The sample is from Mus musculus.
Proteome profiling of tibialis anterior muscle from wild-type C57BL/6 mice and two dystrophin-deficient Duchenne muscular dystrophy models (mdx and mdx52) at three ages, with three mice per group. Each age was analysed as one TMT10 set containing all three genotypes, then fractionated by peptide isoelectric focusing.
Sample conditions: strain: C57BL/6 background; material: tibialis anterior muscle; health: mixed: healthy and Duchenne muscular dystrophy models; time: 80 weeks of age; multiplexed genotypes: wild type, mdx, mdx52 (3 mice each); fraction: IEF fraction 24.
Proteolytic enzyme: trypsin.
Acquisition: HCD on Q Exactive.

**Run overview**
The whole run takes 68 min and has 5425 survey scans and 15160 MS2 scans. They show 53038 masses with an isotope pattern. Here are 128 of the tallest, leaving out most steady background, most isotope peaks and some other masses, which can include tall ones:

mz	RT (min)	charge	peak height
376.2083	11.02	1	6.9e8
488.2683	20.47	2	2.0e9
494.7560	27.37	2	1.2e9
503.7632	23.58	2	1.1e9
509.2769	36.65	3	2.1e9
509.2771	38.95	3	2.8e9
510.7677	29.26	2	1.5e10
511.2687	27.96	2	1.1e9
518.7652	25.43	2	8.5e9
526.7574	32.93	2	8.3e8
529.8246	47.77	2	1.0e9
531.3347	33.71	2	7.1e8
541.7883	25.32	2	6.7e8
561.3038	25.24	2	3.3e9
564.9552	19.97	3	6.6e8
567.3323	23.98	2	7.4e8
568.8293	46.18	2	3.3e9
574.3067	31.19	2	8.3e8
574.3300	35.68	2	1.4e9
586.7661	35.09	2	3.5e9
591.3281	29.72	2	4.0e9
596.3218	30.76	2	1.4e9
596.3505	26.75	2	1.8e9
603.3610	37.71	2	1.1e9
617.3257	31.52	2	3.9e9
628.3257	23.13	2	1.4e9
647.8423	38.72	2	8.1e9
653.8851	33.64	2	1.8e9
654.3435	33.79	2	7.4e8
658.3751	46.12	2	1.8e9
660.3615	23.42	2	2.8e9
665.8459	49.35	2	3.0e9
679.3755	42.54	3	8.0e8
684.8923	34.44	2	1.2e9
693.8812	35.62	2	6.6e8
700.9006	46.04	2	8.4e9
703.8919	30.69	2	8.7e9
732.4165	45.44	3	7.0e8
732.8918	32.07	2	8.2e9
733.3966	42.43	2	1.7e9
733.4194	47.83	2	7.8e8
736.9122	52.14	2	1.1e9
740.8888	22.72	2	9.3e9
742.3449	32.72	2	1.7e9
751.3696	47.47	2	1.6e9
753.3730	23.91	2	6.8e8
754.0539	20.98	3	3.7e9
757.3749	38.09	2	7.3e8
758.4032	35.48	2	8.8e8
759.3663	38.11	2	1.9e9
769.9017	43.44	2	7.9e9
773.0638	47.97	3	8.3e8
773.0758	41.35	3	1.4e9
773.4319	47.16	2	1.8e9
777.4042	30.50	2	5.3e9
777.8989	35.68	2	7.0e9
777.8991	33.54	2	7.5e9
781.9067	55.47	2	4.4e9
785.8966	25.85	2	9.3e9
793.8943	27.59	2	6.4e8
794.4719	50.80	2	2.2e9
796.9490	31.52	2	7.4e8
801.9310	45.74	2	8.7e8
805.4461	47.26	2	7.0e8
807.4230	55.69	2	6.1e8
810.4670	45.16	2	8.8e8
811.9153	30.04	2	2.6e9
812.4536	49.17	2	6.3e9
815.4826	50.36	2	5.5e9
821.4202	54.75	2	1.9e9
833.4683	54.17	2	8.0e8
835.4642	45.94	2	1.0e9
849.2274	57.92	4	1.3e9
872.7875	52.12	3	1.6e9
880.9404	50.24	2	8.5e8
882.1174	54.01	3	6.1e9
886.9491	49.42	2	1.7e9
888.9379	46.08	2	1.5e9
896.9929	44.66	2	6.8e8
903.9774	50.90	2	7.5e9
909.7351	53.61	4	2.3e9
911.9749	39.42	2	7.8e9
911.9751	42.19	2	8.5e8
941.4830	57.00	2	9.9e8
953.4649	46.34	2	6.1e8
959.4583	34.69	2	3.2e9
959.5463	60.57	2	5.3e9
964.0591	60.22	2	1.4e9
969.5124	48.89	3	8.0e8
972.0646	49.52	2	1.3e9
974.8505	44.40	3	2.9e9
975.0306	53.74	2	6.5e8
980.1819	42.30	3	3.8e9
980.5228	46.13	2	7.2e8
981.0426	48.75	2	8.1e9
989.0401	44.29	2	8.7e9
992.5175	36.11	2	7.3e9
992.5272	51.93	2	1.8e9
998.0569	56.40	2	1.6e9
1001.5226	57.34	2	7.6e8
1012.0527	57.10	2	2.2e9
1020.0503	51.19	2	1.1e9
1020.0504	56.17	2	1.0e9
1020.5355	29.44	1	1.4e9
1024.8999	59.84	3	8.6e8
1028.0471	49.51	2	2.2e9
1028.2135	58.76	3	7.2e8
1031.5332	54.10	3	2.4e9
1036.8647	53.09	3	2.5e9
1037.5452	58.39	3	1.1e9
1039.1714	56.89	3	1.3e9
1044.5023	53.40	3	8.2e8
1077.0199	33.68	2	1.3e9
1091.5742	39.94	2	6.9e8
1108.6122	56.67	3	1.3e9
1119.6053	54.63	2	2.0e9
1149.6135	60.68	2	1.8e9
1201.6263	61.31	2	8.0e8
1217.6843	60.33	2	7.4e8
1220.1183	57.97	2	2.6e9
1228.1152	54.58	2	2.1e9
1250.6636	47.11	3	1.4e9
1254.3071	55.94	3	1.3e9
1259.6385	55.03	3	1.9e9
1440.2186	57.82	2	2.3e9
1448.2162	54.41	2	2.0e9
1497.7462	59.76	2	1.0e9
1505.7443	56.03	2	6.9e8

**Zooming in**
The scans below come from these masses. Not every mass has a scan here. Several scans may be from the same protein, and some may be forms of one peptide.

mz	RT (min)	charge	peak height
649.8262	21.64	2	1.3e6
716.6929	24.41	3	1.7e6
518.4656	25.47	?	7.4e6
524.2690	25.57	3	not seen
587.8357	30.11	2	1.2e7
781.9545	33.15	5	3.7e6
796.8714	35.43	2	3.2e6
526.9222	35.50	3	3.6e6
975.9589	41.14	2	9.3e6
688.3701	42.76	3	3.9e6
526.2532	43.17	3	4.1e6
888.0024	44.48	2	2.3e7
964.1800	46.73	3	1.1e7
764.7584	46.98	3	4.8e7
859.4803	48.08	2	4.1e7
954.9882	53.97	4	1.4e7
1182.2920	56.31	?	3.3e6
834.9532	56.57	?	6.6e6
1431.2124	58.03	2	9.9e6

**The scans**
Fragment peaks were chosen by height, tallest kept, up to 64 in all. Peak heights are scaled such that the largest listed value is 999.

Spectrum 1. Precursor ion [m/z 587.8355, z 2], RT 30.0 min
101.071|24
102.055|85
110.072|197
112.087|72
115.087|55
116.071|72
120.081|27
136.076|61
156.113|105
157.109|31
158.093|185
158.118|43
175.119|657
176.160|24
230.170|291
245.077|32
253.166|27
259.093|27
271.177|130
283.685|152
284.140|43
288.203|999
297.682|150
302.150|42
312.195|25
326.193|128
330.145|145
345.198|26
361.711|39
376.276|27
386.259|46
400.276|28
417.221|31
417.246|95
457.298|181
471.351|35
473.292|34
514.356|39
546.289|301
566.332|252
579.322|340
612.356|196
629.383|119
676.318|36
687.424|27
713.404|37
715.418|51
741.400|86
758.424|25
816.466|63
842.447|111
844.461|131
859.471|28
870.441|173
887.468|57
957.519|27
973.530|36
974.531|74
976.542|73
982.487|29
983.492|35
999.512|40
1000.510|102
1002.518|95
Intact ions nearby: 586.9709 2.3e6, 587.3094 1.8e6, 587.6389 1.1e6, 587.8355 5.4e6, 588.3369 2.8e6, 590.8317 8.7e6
Possible peptides:
1. (tmt)-LSQAEELR 95%
From: Kelch-like 33 (Klhl33, A0A2I3BRZ3)
Interpreted peaks: 101.071 = immonium Q; 102.055 = immonium E; 112.087 = immonium R-NH3; 157.109 = y1-H2O; 158.093 = y1-NH3; 175.119 = y1; 230.170 = cleaved tag; 259.093 = internal-EE; 271.177 = y2-NH3; 288.203 = y2; 417.246 = y3; 546.289 = y4; 579.322 = precursor-NH3(2+); 612.356 = b4-NH3; 629.383 = b4; 741.400 = b5-NH3; 758.424 = b5; 859.471 = a6; 870.441 = b6-NH3; 887.468 = b6

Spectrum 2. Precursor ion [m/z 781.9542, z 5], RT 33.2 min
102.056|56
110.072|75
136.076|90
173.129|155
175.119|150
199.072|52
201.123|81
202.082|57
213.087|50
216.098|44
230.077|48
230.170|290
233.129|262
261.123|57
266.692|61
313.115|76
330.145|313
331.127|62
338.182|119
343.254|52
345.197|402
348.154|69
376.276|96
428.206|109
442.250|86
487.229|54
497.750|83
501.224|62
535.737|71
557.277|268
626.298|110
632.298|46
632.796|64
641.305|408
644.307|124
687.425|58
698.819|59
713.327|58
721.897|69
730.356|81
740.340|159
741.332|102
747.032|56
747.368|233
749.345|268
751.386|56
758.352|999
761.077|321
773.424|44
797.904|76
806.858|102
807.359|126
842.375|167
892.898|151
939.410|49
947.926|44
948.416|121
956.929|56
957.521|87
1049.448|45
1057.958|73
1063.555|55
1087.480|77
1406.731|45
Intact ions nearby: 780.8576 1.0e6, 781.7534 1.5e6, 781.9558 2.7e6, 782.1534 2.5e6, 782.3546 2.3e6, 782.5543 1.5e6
Possible peptides:
1. (tmt)-DPDSNPYSLLDNTESDQTADTDASESHHSTNRR via the M+1 peak 90%
From: RNA-binding protein FXR1 (Fxr1, Q61584)
Interpreted peaks: 102.056 = immonium E; 110.072 = immonium H; 136.076 = immonium Y; 173.129 = internal-SL-CO; 175.119 = y1; 201.123 = internal-SL; 202.082 = internal-SN; 213.087 = internal-PD; 216.098 = internal-NT; 230.077 = internal-DN; 230.170 = cleaved tag; 233.129 = internal-PY-CO; 261.123 = internal-PY; 313.115 = internal-DNT-H2O; 330.145 = internal-PYS-H2O; 331.127 = internal-DNT; 345.197 = b1; 348.154 = internal-PYS; 442.250 = b2; 497.750 = y8(2+); 557.277 = b3; 626.298 = b4-H2O; 632.298 = y11-H2O(2+); 632.796 = y11-NH3(2+); 641.305 = y11(2+); 644.307 = b4; 698.819 = y12(2+); 730.356 = a5; 740.340 = b5-H2O; 741.332 = b5-NH3; 749.345 = y13(2+); 758.352 = b5; 806.858 = y14(2+); 807.359 = y14(2+)+i; 842.375 = y15(2+); 892.898 = y16(2+); 947.926 = y17-H2O(2+); 948.416 = y17-NH3(2+); 956.929 = y17(2+); 1049.448 = y19-NH3(2+); 1057.958 = y19(2+); 1087.480 = b8-H2O

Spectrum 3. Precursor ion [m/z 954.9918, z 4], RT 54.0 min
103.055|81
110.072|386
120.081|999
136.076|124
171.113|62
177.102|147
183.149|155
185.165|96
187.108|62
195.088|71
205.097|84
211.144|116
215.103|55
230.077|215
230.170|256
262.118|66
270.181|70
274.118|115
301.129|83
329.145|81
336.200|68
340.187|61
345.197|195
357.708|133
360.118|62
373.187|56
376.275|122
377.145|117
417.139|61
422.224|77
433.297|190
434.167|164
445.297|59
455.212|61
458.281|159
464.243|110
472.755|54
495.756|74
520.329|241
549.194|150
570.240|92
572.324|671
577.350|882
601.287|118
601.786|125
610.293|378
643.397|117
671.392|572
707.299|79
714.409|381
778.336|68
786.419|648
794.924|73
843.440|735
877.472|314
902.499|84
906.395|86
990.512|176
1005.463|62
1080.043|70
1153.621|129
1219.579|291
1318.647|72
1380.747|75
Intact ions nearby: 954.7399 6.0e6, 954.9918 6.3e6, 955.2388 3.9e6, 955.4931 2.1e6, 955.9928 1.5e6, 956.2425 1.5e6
Possible peptides:
1. (tmt)-DLNVDGFNDVVIGAPLEDDHAGAVYIYHGSGK(tmt) via the M+1 peak 99%
From: Integrin alpha-1 (Itga1, Q3V3R4)
Interpreted peaks: 110.072 = immonium H; 120.081 = immonium F; 136.076 = immonium Y; 171.113 = internal-IG; 177.102 = internal-GF-CO; 183.149 = internal-PL-CO; 187.108 = internal-VD-CO; 195.088 = internal-HG; 205.097 = internal-GF; 211.144 = internal-PL; 215.103 = internal-VD; 230.077 = internal-ND; 230.170 = cleaved tag; 262.118 = internal-FN; 270.181 = internal-VIG; 301.129 = internal-YH; 329.145 = internal-NVD; 340.187 = internal-PLE; 345.197 = b1; 357.708 = y5(2+); 376.275 = y1; 377.145 = internal-FND; 433.297 = y2; 434.167 = internal-DGFN; 455.212 = internal-PLED; 458.281 = b2; 520.329 = y3; 570.240 = internal-PLEDD; 572.324 = b3; 577.350 = y4; 643.397 = a4; 671.392 = b4; 707.299 = internal-PLEDDH; 714.409 = y5; 786.419 = b5; 794.924 = y13(2+); 843.440 = b6; 877.472 = y6; 990.512 = b7; 1153.621 = y8; 1219.579 = b9; 1318.647 = b10; 1380.747 = y11

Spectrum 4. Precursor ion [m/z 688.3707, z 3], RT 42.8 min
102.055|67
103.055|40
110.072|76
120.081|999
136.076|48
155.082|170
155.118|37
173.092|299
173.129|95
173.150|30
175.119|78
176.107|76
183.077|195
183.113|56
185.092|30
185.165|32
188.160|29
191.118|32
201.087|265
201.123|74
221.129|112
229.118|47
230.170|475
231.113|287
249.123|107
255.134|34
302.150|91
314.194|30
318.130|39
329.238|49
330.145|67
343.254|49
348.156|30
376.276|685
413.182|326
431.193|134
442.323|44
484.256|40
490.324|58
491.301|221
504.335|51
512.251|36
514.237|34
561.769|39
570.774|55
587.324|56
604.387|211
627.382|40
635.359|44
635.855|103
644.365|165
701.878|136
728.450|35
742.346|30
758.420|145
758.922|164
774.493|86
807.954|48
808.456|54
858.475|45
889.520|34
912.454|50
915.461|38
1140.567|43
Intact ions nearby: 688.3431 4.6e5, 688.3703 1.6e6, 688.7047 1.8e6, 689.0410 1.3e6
Possible peptides:
1. EAFTVIDQNRDGIIDK(tmt) 99%
From: Myosin regulatory light chain 11 (Myl11, P97457)
Interpreted peaks: 102.055 = a1; 120.081 = immonium F; 173.092 = a2; 173.129 = internal-TV-CO; 183.077 = b2-H2O; 183.113 = internal-TV-H2O; 201.087 = b2; 201.123 = internal-TV; 221.129 = internal-FT-CO; 229.118 = internal-ID; 230.170 = cleaved tag; 231.113 = internal-FT-H2O; 249.123 = internal-FT; 330.145 = b3-H2O; 348.156 = b3; 376.276 = y1; 431.193 = b4-H2O; 491.301 = y2; 514.237 = internal-DQNR; 604.387 = y3; 635.359 = y9-H2O(2+); 635.855 = y9-NH3(2+); 644.365 = y9(2+); 701.878 = y10(2+); 758.420 = y11(2+); 758.922 = y11(2+)+i; 774.493 = y5; 807.954 = y12(2+); 808.456 = y12(2+)+i; 858.475 = y13(2+); 889.520 = y6

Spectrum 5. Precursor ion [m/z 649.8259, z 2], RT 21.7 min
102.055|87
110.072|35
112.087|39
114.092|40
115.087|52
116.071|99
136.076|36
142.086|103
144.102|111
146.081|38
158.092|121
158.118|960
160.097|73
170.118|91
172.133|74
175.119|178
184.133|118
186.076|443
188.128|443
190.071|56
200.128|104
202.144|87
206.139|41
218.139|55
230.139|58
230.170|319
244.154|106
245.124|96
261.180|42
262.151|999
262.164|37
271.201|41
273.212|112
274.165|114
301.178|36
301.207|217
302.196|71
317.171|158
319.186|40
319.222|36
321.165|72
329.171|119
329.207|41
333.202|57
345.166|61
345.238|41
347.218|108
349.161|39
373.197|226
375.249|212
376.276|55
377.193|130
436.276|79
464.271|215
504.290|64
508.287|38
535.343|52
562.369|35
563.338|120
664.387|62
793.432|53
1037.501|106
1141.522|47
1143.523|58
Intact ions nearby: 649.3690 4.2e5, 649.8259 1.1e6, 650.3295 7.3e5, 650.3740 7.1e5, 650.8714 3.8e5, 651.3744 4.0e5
Possible peptides:
1. (tmt)-AYVTEEDSR 99%
From: Serine hydrolase BPHL (Bphl, Q8R164)
Interpreted peaks: 102.055 = immonium E; 112.087 = immonium R-NH3; 136.076 = immonium Y; 158.092 = y1-NH3; 175.119 = y1; 230.170 = cleaved tag; 245.124 = y2-NH3; 262.151 = y2; 273.212 = a1; 301.207 = b1; 436.276 = a2; 464.271 = b2; 535.343 = a3; 563.338 = b3; 664.387 = b4; 793.432 = b5; 1037.501 = b7

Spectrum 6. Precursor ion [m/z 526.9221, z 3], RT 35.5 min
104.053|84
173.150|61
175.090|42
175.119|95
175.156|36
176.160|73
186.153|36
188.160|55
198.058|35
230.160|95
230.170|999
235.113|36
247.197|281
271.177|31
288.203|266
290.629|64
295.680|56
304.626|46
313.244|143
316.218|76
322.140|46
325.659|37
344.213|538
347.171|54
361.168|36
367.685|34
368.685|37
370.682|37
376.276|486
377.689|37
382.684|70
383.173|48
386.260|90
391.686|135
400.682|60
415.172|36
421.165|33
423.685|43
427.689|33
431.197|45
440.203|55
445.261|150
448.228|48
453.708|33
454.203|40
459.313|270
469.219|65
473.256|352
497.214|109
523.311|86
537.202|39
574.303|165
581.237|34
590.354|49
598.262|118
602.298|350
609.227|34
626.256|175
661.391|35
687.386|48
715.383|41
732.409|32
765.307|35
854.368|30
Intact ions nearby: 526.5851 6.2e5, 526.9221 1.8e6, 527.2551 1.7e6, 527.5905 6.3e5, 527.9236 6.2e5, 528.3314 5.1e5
Possible peptides:
1. (tmt)-NEELDAMM(ox)K(tmt) + an aluminium ion in place of three protons (+23.958 Da) (site open) 85%
From: Myosin regulatory light chain 11 (Myl11, P97457)
Interpreted peaks: 104.053 = immonium M; 230.170 = cleaved tag; 316.218 = a1; 344.213 = b1; 376.276 = y1; 431.197 = internal-LDAM; 445.261 = a2; 459.313 = y2-CH4SO; 473.256 = b2; 523.311 = y2; 590.354 = y3-CH4SO; 598.262 = a3; 609.227 = b3-NH3; 626.256 = b3; 661.391 = y4-CH4SO; 854.368 = b5

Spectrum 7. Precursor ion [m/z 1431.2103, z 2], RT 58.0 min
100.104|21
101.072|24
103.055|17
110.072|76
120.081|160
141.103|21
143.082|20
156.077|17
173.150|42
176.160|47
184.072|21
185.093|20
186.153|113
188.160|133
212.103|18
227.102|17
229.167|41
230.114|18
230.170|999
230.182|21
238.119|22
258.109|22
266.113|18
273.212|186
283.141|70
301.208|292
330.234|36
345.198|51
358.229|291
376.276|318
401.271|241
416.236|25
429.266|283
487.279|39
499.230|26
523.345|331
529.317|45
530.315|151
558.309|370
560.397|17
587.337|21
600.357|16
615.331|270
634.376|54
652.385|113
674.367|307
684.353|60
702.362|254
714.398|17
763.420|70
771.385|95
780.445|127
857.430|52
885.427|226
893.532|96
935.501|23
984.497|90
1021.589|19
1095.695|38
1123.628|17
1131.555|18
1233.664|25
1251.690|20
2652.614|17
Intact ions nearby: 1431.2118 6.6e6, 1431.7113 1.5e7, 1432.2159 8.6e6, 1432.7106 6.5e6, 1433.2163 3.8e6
Possible peptides:
1. (tmt)-AGAEGSS(-h2o)NVFSMFDQTQIQEFK(tmt) 80%
2. (tmt)-AGAEGS(-h2o)SNVFSMFDQTQIQEFK(tmt) 5%
These differ only in where the modification sits.
From: Myosin regulatory light chain 11 (Myl11, P97457)
Interpreted peaks (first sequence): 101.072 = immonium Q; 120.081 = immonium F; 156.077 = internal-S(-h2o)N-CO; 184.072 = internal-S(-h2o)N; 212.103 = internal-QT-H2O; 230.114 = internal-QT; 230.170 = cleaved tag; 258.109 = internal-QE; 273.212 = a1; 283.141 = internal-S(-h2o)NV; 301.208 = b1; 330.234 = a2; 358.229 = b2; 376.276 = y1; 401.271 = a3; 429.266 = b3; 523.345 = y2; 530.315 = a4; 558.309 = b4; 587.337 = a5; 615.331 = b5; 634.376 = y3-H2O; 652.385 = y3; 674.367 = a6; 684.353 = b6-H2O; 702.362 = b6; 763.420 = y4-NH3; 771.385 = b7; 780.445 = y4; 857.430 = y12-NH3(2+); 885.427 = b8; 893.532 = y5; 984.497 = b9; 1021.589 = y6; 1131.555 = b10; 1233.664 = y8-NH3

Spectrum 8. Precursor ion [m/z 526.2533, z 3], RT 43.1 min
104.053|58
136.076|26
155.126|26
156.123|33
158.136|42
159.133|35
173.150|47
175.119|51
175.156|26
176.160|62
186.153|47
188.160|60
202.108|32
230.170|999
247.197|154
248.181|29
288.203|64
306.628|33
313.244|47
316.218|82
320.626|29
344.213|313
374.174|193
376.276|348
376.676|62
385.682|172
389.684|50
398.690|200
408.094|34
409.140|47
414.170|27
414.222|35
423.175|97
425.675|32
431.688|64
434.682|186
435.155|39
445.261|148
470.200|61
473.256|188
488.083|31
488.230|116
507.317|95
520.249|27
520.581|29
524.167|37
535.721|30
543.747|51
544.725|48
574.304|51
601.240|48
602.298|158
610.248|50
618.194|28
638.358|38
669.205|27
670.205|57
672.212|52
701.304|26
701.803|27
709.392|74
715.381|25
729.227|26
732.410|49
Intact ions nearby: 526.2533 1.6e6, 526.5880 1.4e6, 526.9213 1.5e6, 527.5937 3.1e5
Against scan 6, this peptide measures about 2.01 Da lighter. Shared peaks include scan 6's b1, b2 and y1.
Possible peptides:
1. (tmt)-NEELDAMMK(tmt), carrying a calcium ion in place of two protons (+37.947 Da) at an undetermined site 90%
From: Myosin regulatory light chain 11 (Myl11, P97457)
Interpreted peaks: 104.053 = immonium M; 230.170 = cleaved tag; 316.218 = a1; 344.213 = b1; 376.276 = y1; 423.175 = y5-NH3(2+); 431.688 = y5(2+); 445.261 = a2; 473.256 = b2; 488.230 = y6(2+); 507.317 = y2; 520.249 = precursor-H2O(3+); 520.581 = precursor-NH3(3+); 543.747 = y7-H2O(2+); 574.304 = a3; 602.298 = b3; 638.358 = y3; 709.392 = y4; 715.381 = b4

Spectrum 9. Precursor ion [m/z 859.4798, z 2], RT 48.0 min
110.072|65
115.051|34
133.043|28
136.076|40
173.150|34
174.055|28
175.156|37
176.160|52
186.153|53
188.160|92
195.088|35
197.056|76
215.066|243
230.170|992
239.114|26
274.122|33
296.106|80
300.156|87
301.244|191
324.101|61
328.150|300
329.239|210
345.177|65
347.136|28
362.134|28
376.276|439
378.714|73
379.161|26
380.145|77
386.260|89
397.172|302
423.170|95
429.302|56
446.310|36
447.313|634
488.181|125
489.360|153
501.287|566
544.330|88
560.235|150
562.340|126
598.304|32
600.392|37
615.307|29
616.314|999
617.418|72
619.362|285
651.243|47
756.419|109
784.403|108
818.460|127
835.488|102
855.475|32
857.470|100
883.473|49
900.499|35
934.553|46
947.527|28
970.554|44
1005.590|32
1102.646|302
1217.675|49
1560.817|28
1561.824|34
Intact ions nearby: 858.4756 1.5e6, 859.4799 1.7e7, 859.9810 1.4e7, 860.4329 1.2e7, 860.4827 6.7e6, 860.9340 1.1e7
Possible peptides:
1. (tmt)-VGDDPAVW(diox)QLK(tmt) 90%
From: Talin-1 (Tln1, P26039)
Interpreted peaks: 230.170 = cleaved tag; 301.244 = a1; 329.239 = b1; 347.136 = internal-W(diox)Q; 376.276 = y1; 386.260 = b2; 489.360 = y2; 501.287 = b3; 598.304 = b4-H2O; 600.392 = y3-NH3; 616.314 = b4; 617.418 = y3; 784.403 = b6; 818.460 = y4-NH3; 835.488 = y4; 855.475 = a7; 883.473 = b7; 934.553 = y5; 1005.590 = y6; 1102.646 = y7; 1217.675 = y8

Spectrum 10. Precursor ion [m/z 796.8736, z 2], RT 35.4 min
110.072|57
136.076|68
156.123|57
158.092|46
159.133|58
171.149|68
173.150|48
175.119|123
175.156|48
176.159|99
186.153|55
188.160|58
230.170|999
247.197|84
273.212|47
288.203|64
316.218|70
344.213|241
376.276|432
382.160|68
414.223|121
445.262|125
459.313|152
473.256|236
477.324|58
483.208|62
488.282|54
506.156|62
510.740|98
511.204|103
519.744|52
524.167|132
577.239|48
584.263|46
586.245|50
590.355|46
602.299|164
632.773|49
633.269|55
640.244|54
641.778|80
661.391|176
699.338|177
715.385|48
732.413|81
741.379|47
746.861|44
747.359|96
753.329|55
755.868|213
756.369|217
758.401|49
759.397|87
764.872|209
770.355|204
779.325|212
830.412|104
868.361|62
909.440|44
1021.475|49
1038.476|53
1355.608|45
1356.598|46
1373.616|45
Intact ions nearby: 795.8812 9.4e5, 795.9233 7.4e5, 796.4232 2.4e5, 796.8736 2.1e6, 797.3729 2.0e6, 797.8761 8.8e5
Against scan 8, this peptide measures about 15.99 Da heavier. The peaks in common include that scan's b1, b2, b3, b4 and y1.
Possible peptides:
1. (tmt)-NEELDAM(ox)MK(tmt) + a calcium ion in place of two protons (+37.947 Da) (site open) 55%
2. (tmt)-NEELDAMM(ox)K(tmt) + a calcium ion in place of two protons (+37.947 Da) (site open) 35%
These differ only in where the modification sits.
From: Myosin regulatory light chain 11 (Myl11, P97457)
Interpreted peaks (first sequence): 230.170 = cleaved tag; 316.218 = a1; 344.213 = b1; 376.276 = y1; 445.262 = a2; 473.256 = b2; 590.355 = y3-CH4SO; 602.299 = b3; 661.391 = y4-CH4SO; 715.385 = b4; 764.872 = precursor-CH4SO(2+); 868.361 = b5

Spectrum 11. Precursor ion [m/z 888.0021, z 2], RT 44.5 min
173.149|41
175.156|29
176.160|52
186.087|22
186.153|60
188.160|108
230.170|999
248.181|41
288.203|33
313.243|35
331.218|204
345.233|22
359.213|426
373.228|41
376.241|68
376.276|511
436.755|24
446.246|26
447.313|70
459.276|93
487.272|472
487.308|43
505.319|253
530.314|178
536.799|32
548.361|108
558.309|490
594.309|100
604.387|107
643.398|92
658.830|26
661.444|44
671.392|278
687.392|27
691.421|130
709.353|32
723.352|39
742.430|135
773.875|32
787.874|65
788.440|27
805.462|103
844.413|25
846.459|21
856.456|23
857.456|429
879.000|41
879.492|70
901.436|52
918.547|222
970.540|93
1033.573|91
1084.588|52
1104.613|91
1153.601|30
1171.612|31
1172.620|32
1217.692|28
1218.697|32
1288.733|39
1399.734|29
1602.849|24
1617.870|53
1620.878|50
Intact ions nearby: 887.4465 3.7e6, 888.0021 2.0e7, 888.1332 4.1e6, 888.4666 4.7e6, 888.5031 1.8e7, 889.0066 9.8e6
Possible peptides:
1. (tmt)-EQALADLNSVEK(tmt) 99%
From: Transforming, acidic coiled-coil containing protein 2 (Tacc2, E9Q8T1)
Interpreted peaks: 230.170 = cleaved tag; 331.218 = a1; 359.213 = b1; 376.276 = y1; 459.276 = a2; 487.272 = b2; 487.308 = y2-H2O; 505.319 = y2; 530.314 = a3; 558.309 = b3; 604.387 = y3; 643.398 = a4; 671.392 = b4; 691.421 = y4; 742.430 = b5; 788.440 = y5-NH3; 805.462 = y5; 857.456 = b6; 879.000 = precursor-H2O(2+); 879.492 = precursor-NH3(2+); 918.547 = y6; 970.540 = b7; 1033.573 = y7; 1084.588 = b8; 1104.613 = y8; 1153.601 = b9-H2O; 1171.612 = b9; 1172.620 = b9+i; 1217.692 = y9; 1218.697 = y9+i; 1288.733 = y10; 1399.734 = b11

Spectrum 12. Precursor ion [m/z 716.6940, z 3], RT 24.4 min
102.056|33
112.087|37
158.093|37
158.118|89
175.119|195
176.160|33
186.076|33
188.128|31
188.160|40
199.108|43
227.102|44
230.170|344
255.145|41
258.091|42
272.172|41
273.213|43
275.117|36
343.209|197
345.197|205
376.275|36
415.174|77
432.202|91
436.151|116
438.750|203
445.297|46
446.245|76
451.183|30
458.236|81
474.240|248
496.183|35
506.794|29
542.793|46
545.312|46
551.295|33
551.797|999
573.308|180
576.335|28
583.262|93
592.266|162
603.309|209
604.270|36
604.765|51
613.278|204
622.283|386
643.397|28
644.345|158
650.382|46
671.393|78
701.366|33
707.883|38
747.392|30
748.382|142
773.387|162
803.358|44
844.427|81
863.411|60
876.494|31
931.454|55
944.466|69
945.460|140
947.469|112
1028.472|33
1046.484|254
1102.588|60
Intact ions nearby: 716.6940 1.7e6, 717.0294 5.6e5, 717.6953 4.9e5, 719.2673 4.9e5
Possible peptides:
1. (tmt)-DEVAEASDPESK(tmt)PC(cam)R 98%
From: Huntingtin (Htt, P42859)
Interpreted peaks: 102.056 = immonium E; 112.087 = immonium R-NH3; 158.093 = y1-NH3; 175.119 = y1; 199.108 = internal-PE-CO; 227.102 = internal-PE; 230.170 = cleaved tag; 258.091 = internal-PC(cam); 345.197 = b1; 415.174 = y3-NH3; 432.202 = y3; 438.750 = y5(2+); 445.297 = internal-SK(tmt); 446.245 = a2; 474.240 = b2; 542.793 = y7-H2O(2+); 545.312 = a3; 551.797 = y7(2+); 573.308 = b3; 644.345 = b4; 671.393 = internal-PESK(tmt); 773.387 = b5; 844.427 = b6; 876.494 = y5; 931.454 = b7; 1028.472 = b8-H2O; 1046.484 = b8; 1102.588 = y7

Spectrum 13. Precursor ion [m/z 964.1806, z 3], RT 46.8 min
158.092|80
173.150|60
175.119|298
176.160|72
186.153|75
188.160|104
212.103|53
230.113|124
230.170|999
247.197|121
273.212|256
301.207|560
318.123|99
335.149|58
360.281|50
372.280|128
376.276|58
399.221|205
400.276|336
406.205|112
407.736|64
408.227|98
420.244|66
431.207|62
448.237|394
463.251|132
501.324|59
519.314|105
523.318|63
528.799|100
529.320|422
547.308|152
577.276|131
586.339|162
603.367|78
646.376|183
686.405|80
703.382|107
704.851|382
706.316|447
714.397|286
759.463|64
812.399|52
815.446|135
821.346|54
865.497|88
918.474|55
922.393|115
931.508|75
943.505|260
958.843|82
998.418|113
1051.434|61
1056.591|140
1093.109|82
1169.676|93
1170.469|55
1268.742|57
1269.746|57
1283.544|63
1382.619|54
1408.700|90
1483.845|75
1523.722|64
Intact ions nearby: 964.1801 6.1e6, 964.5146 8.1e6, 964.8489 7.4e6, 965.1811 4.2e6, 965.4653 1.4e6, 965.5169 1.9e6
Possible peptides:
1. (tmt)-AVEGQTQLLVVDK(tmt)ETDEELC(cam)R 99%
From: Na(+)/H(+) exchange regulatory cofactor NHE-RF2 (Nherf2, Q9JHL1)
Interpreted peaks: 158.092 = y1-NH3; 175.119 = y1; 212.103 = internal-QT-H2O; 230.113 = internal-QT; 230.170 = cleaved tag; 273.212 = a1; 301.207 = b1; 318.123 = y2-NH3; 335.149 = y2; 372.280 = a2; 400.276 = b2; 431.207 = y3-NH3; 448.237 = y3; 501.324 = a3; 529.320 = b3; 577.276 = y4; 586.339 = b4; 686.405 = a5; 703.382 = internal-DK(tmt)ET; 704.851 = y9(2+); 706.316 = y5; 714.397 = b5; 815.446 = b6; 821.346 = y6; 922.393 = y7; 943.505 = b7; 1051.434 = y8; 1056.591 = b8; 1093.109 = b16(2+); 1169.676 = b9; 1268.742 = b10; 1269.746 = b10+i; 1408.700 = y9; 1523.722 = y10

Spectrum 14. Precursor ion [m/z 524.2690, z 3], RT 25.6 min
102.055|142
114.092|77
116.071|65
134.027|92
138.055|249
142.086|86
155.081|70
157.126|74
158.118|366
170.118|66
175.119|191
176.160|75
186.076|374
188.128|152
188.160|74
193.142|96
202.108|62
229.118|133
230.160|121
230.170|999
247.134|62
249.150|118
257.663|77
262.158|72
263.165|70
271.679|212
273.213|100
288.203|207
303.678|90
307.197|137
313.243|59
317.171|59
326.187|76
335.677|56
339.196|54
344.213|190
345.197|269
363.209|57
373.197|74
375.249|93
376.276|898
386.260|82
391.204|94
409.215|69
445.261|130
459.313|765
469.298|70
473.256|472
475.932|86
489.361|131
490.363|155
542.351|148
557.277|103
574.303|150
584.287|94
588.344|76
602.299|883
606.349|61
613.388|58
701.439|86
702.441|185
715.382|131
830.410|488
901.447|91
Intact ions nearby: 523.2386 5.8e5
Relative to scan 6, the neutral mass is about 7.96 Da lighter. Recurring here: that scan's b1, b2 and y1.
Possible peptides:
1. (tmt)-NEELDAM(ox)M(ox)K(tmt) 99%
From: Myosin regulatory light chain 11 (Myl11, P97457)
Interpreted peaks: 102.055 = immonium E; 230.160 = y2-CH4SO(2+); 230.170 = cleaved tag; 262.158 = y2(2+); 303.678 = y3-CH4SO(2+); 335.677 = y3(2+); 344.213 = b1; 376.276 = y1; 445.261 = a2; 459.313 = y2-CH4SO; 473.256 = b2; 574.303 = a3; 584.287 = b3-H2O; 602.299 = b3; 606.349 = y3-CH4SO; 715.382 = b4; 830.410 = b5; 901.447 = b6

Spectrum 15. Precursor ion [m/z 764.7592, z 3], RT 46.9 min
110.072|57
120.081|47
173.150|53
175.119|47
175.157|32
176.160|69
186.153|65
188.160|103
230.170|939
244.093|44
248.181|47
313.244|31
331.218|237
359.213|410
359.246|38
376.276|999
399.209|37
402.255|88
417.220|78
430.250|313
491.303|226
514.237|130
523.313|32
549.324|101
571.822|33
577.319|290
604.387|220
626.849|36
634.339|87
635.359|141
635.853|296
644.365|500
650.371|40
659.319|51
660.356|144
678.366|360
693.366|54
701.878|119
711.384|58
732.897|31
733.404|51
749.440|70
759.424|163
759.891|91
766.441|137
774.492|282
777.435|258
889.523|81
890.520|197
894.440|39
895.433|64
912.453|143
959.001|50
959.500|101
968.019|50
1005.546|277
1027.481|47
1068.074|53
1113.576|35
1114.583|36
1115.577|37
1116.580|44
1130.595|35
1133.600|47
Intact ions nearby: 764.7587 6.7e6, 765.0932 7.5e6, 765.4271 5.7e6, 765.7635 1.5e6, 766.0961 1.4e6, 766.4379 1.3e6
Compared with scan 4, this peptide measures about 229.17 Da heavier. Shared peaks include that scan's y1, y2, y3, y5, y6, y9(2+) and y10(2+). Shifted by that mass: scan 4's b2 to 430.250, b3 to 577.319.
Possible peptides:
1. (tmt)-EAFTVIDQNRDGIIDK(tmt) 99%
From: Myosin regulatory light chain 11 (Myl11, P97457)
Interpreted peaks: 120.081 = immonium F; 230.170 = cleaved tag; 244.093 = internal-DQ; 331.218 = a1; 359.213 = b1; 376.276 = y1; 399.209 = internal-QNR; 402.255 = a2; 430.250 = b2; 491.303 = y2; 514.237 = internal-DQNR; 523.313 = y7(2+); 549.324 = a3; 571.822 = y8-NH3(2+); 577.319 = b3; 604.387 = y3; 635.359 = y9-H2O(2+); 635.853 = y9-NH3(2+); 644.365 = y9(2+); 650.371 = a4; 660.356 = b4-H2O; 678.366 = b4; 693.366 = b10-H2O(2+); 701.878 = y10(2+); 749.440 = a5; 759.424 = b5-H2O; 759.891 = b11(2+); 774.492 = y5; 777.435 = b5; 889.523 = y6; 890.520 = b6; 959.001 = b15(2+); 959.500 = b15(2+)+i; 1005.546 = b7; 1116.580 = b8-NH3; 1133.600 = b8

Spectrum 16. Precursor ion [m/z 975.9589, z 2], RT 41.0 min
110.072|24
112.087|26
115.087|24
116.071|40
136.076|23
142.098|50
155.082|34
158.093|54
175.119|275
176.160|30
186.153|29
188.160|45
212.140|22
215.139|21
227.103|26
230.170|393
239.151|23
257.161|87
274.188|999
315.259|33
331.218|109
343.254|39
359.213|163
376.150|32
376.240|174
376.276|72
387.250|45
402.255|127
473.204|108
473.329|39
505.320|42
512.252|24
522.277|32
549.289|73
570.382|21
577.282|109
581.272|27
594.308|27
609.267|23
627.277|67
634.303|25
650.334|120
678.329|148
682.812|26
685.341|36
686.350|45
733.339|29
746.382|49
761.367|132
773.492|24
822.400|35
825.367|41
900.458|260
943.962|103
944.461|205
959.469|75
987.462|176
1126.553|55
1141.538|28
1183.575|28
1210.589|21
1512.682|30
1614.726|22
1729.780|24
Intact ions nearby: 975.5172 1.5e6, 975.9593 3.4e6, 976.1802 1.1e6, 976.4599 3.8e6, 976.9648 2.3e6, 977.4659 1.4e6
Possible peptides:
1. (tmt)-EW(diox)TM(ox)PEPGPPYDVR 90%
From: Myomesin-3 (Myom3, A2ABU4)
Interpreted peaks: 112.087 = immonium R-NH3; 136.076 = immonium Y; 155.082 = internal-PG; 158.093 = y1-NH3; 175.119 = y1; 227.103 = internal-PE; 230.170 = cleaved tag; 257.161 = y2-NH3; 274.188 = y2; 331.218 = a1; 359.213 = b1; 376.150 = internal-PYD; 473.204 = internal-PPYD; 512.252 = internal-PGPPY; 549.289 = a2; 577.282 = b2; 627.277 = internal-PGPPYD; 650.334 = a3; 678.329 = b3; 746.382 = y6; 761.367 = b4-CH4SO; 825.367 = b4; 900.458 = y8; 943.962 = precursor-CH4SO(2+); 944.461 = precursor-CH4SO(2+)+i; 987.462 = b6-CH4SO; 1126.553 = y10; 1141.538 = b8-CH4SO

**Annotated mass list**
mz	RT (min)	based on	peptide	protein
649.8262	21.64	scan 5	(tmt)-AYVTEEDSR	Bphl
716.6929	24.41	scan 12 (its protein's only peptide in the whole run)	(tmt)-DEVAEASDPESK(tmt)PC(cam)R	Htt (rests on one peptide)
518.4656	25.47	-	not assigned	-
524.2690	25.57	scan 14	(tmt)-NEELDAM(ox)M(ox)K(tmt)	Myl11
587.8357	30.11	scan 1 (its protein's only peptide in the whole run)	(tmt)-LSQAEELR	Klhl33 (rests on one peptide)
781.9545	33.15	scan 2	(tmt)-DPDSNPYSLLDNTESDQTADTDASESHHSTNRR via the M+1 peak	Fxr1
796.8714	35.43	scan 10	(tmt)-NEELDAM(ox)MK(tmt) + a calcium ion in place of two protons (+37.947 Da) (site open) (site uncertain)	Myl11
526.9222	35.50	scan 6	(tmt)-NEELDAMM(ox)K(tmt) and an aluminium ion in place of three protons (+23.958 Da), position not fixed by the fragments	Myl11
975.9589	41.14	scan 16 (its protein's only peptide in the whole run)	(tmt)-EW(diox)TM(ox)PEPGPPYDVR	Myom3 (rests on one peptide)
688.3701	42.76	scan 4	EAFTVIDQNRDGIIDK(tmt)	Myl11
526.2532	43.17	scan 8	(tmt)-NEELDAMMK(tmt) plus a calcium ion in place of two protons (+37.947 Da), site not determined	Myl11
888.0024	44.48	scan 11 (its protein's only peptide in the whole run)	(tmt)-EQALADLNSVEK(tmt)	Tacc2 (rests on one peptide)
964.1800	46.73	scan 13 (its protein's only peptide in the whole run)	(tmt)-AVEGQTQLLVVDK(tmt)ETDEELC(cam)R	Nherf2 (rests on one peptide)
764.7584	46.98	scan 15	(tmt)-EAFTVIDQNRDGIIDK(tmt)	Myl11
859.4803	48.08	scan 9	(tmt)-VGDDPAVW(diox)QLK(tmt)	Tln1
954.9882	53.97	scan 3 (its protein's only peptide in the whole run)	(tmt)-DLNVDGFNDVVIGAPLEDDHAGAVYIYHGSGK(tmt) via the M+1 peak	Itga1 (rests on one peptide)
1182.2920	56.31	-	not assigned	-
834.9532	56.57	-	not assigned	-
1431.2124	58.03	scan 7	(tmt)-AGAEGSS(-h2o)NVFSMFDQTQIQEFK(tmt) (site uncertain)	Myl11

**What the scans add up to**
- Scans 4, 6, 7, 8, 10, 14 and 15: 3 peptides of Myosin regulatory light chain 11 (Myl11, P97457). These scans cover residues 10-47 and 64-72 of its 169 residues.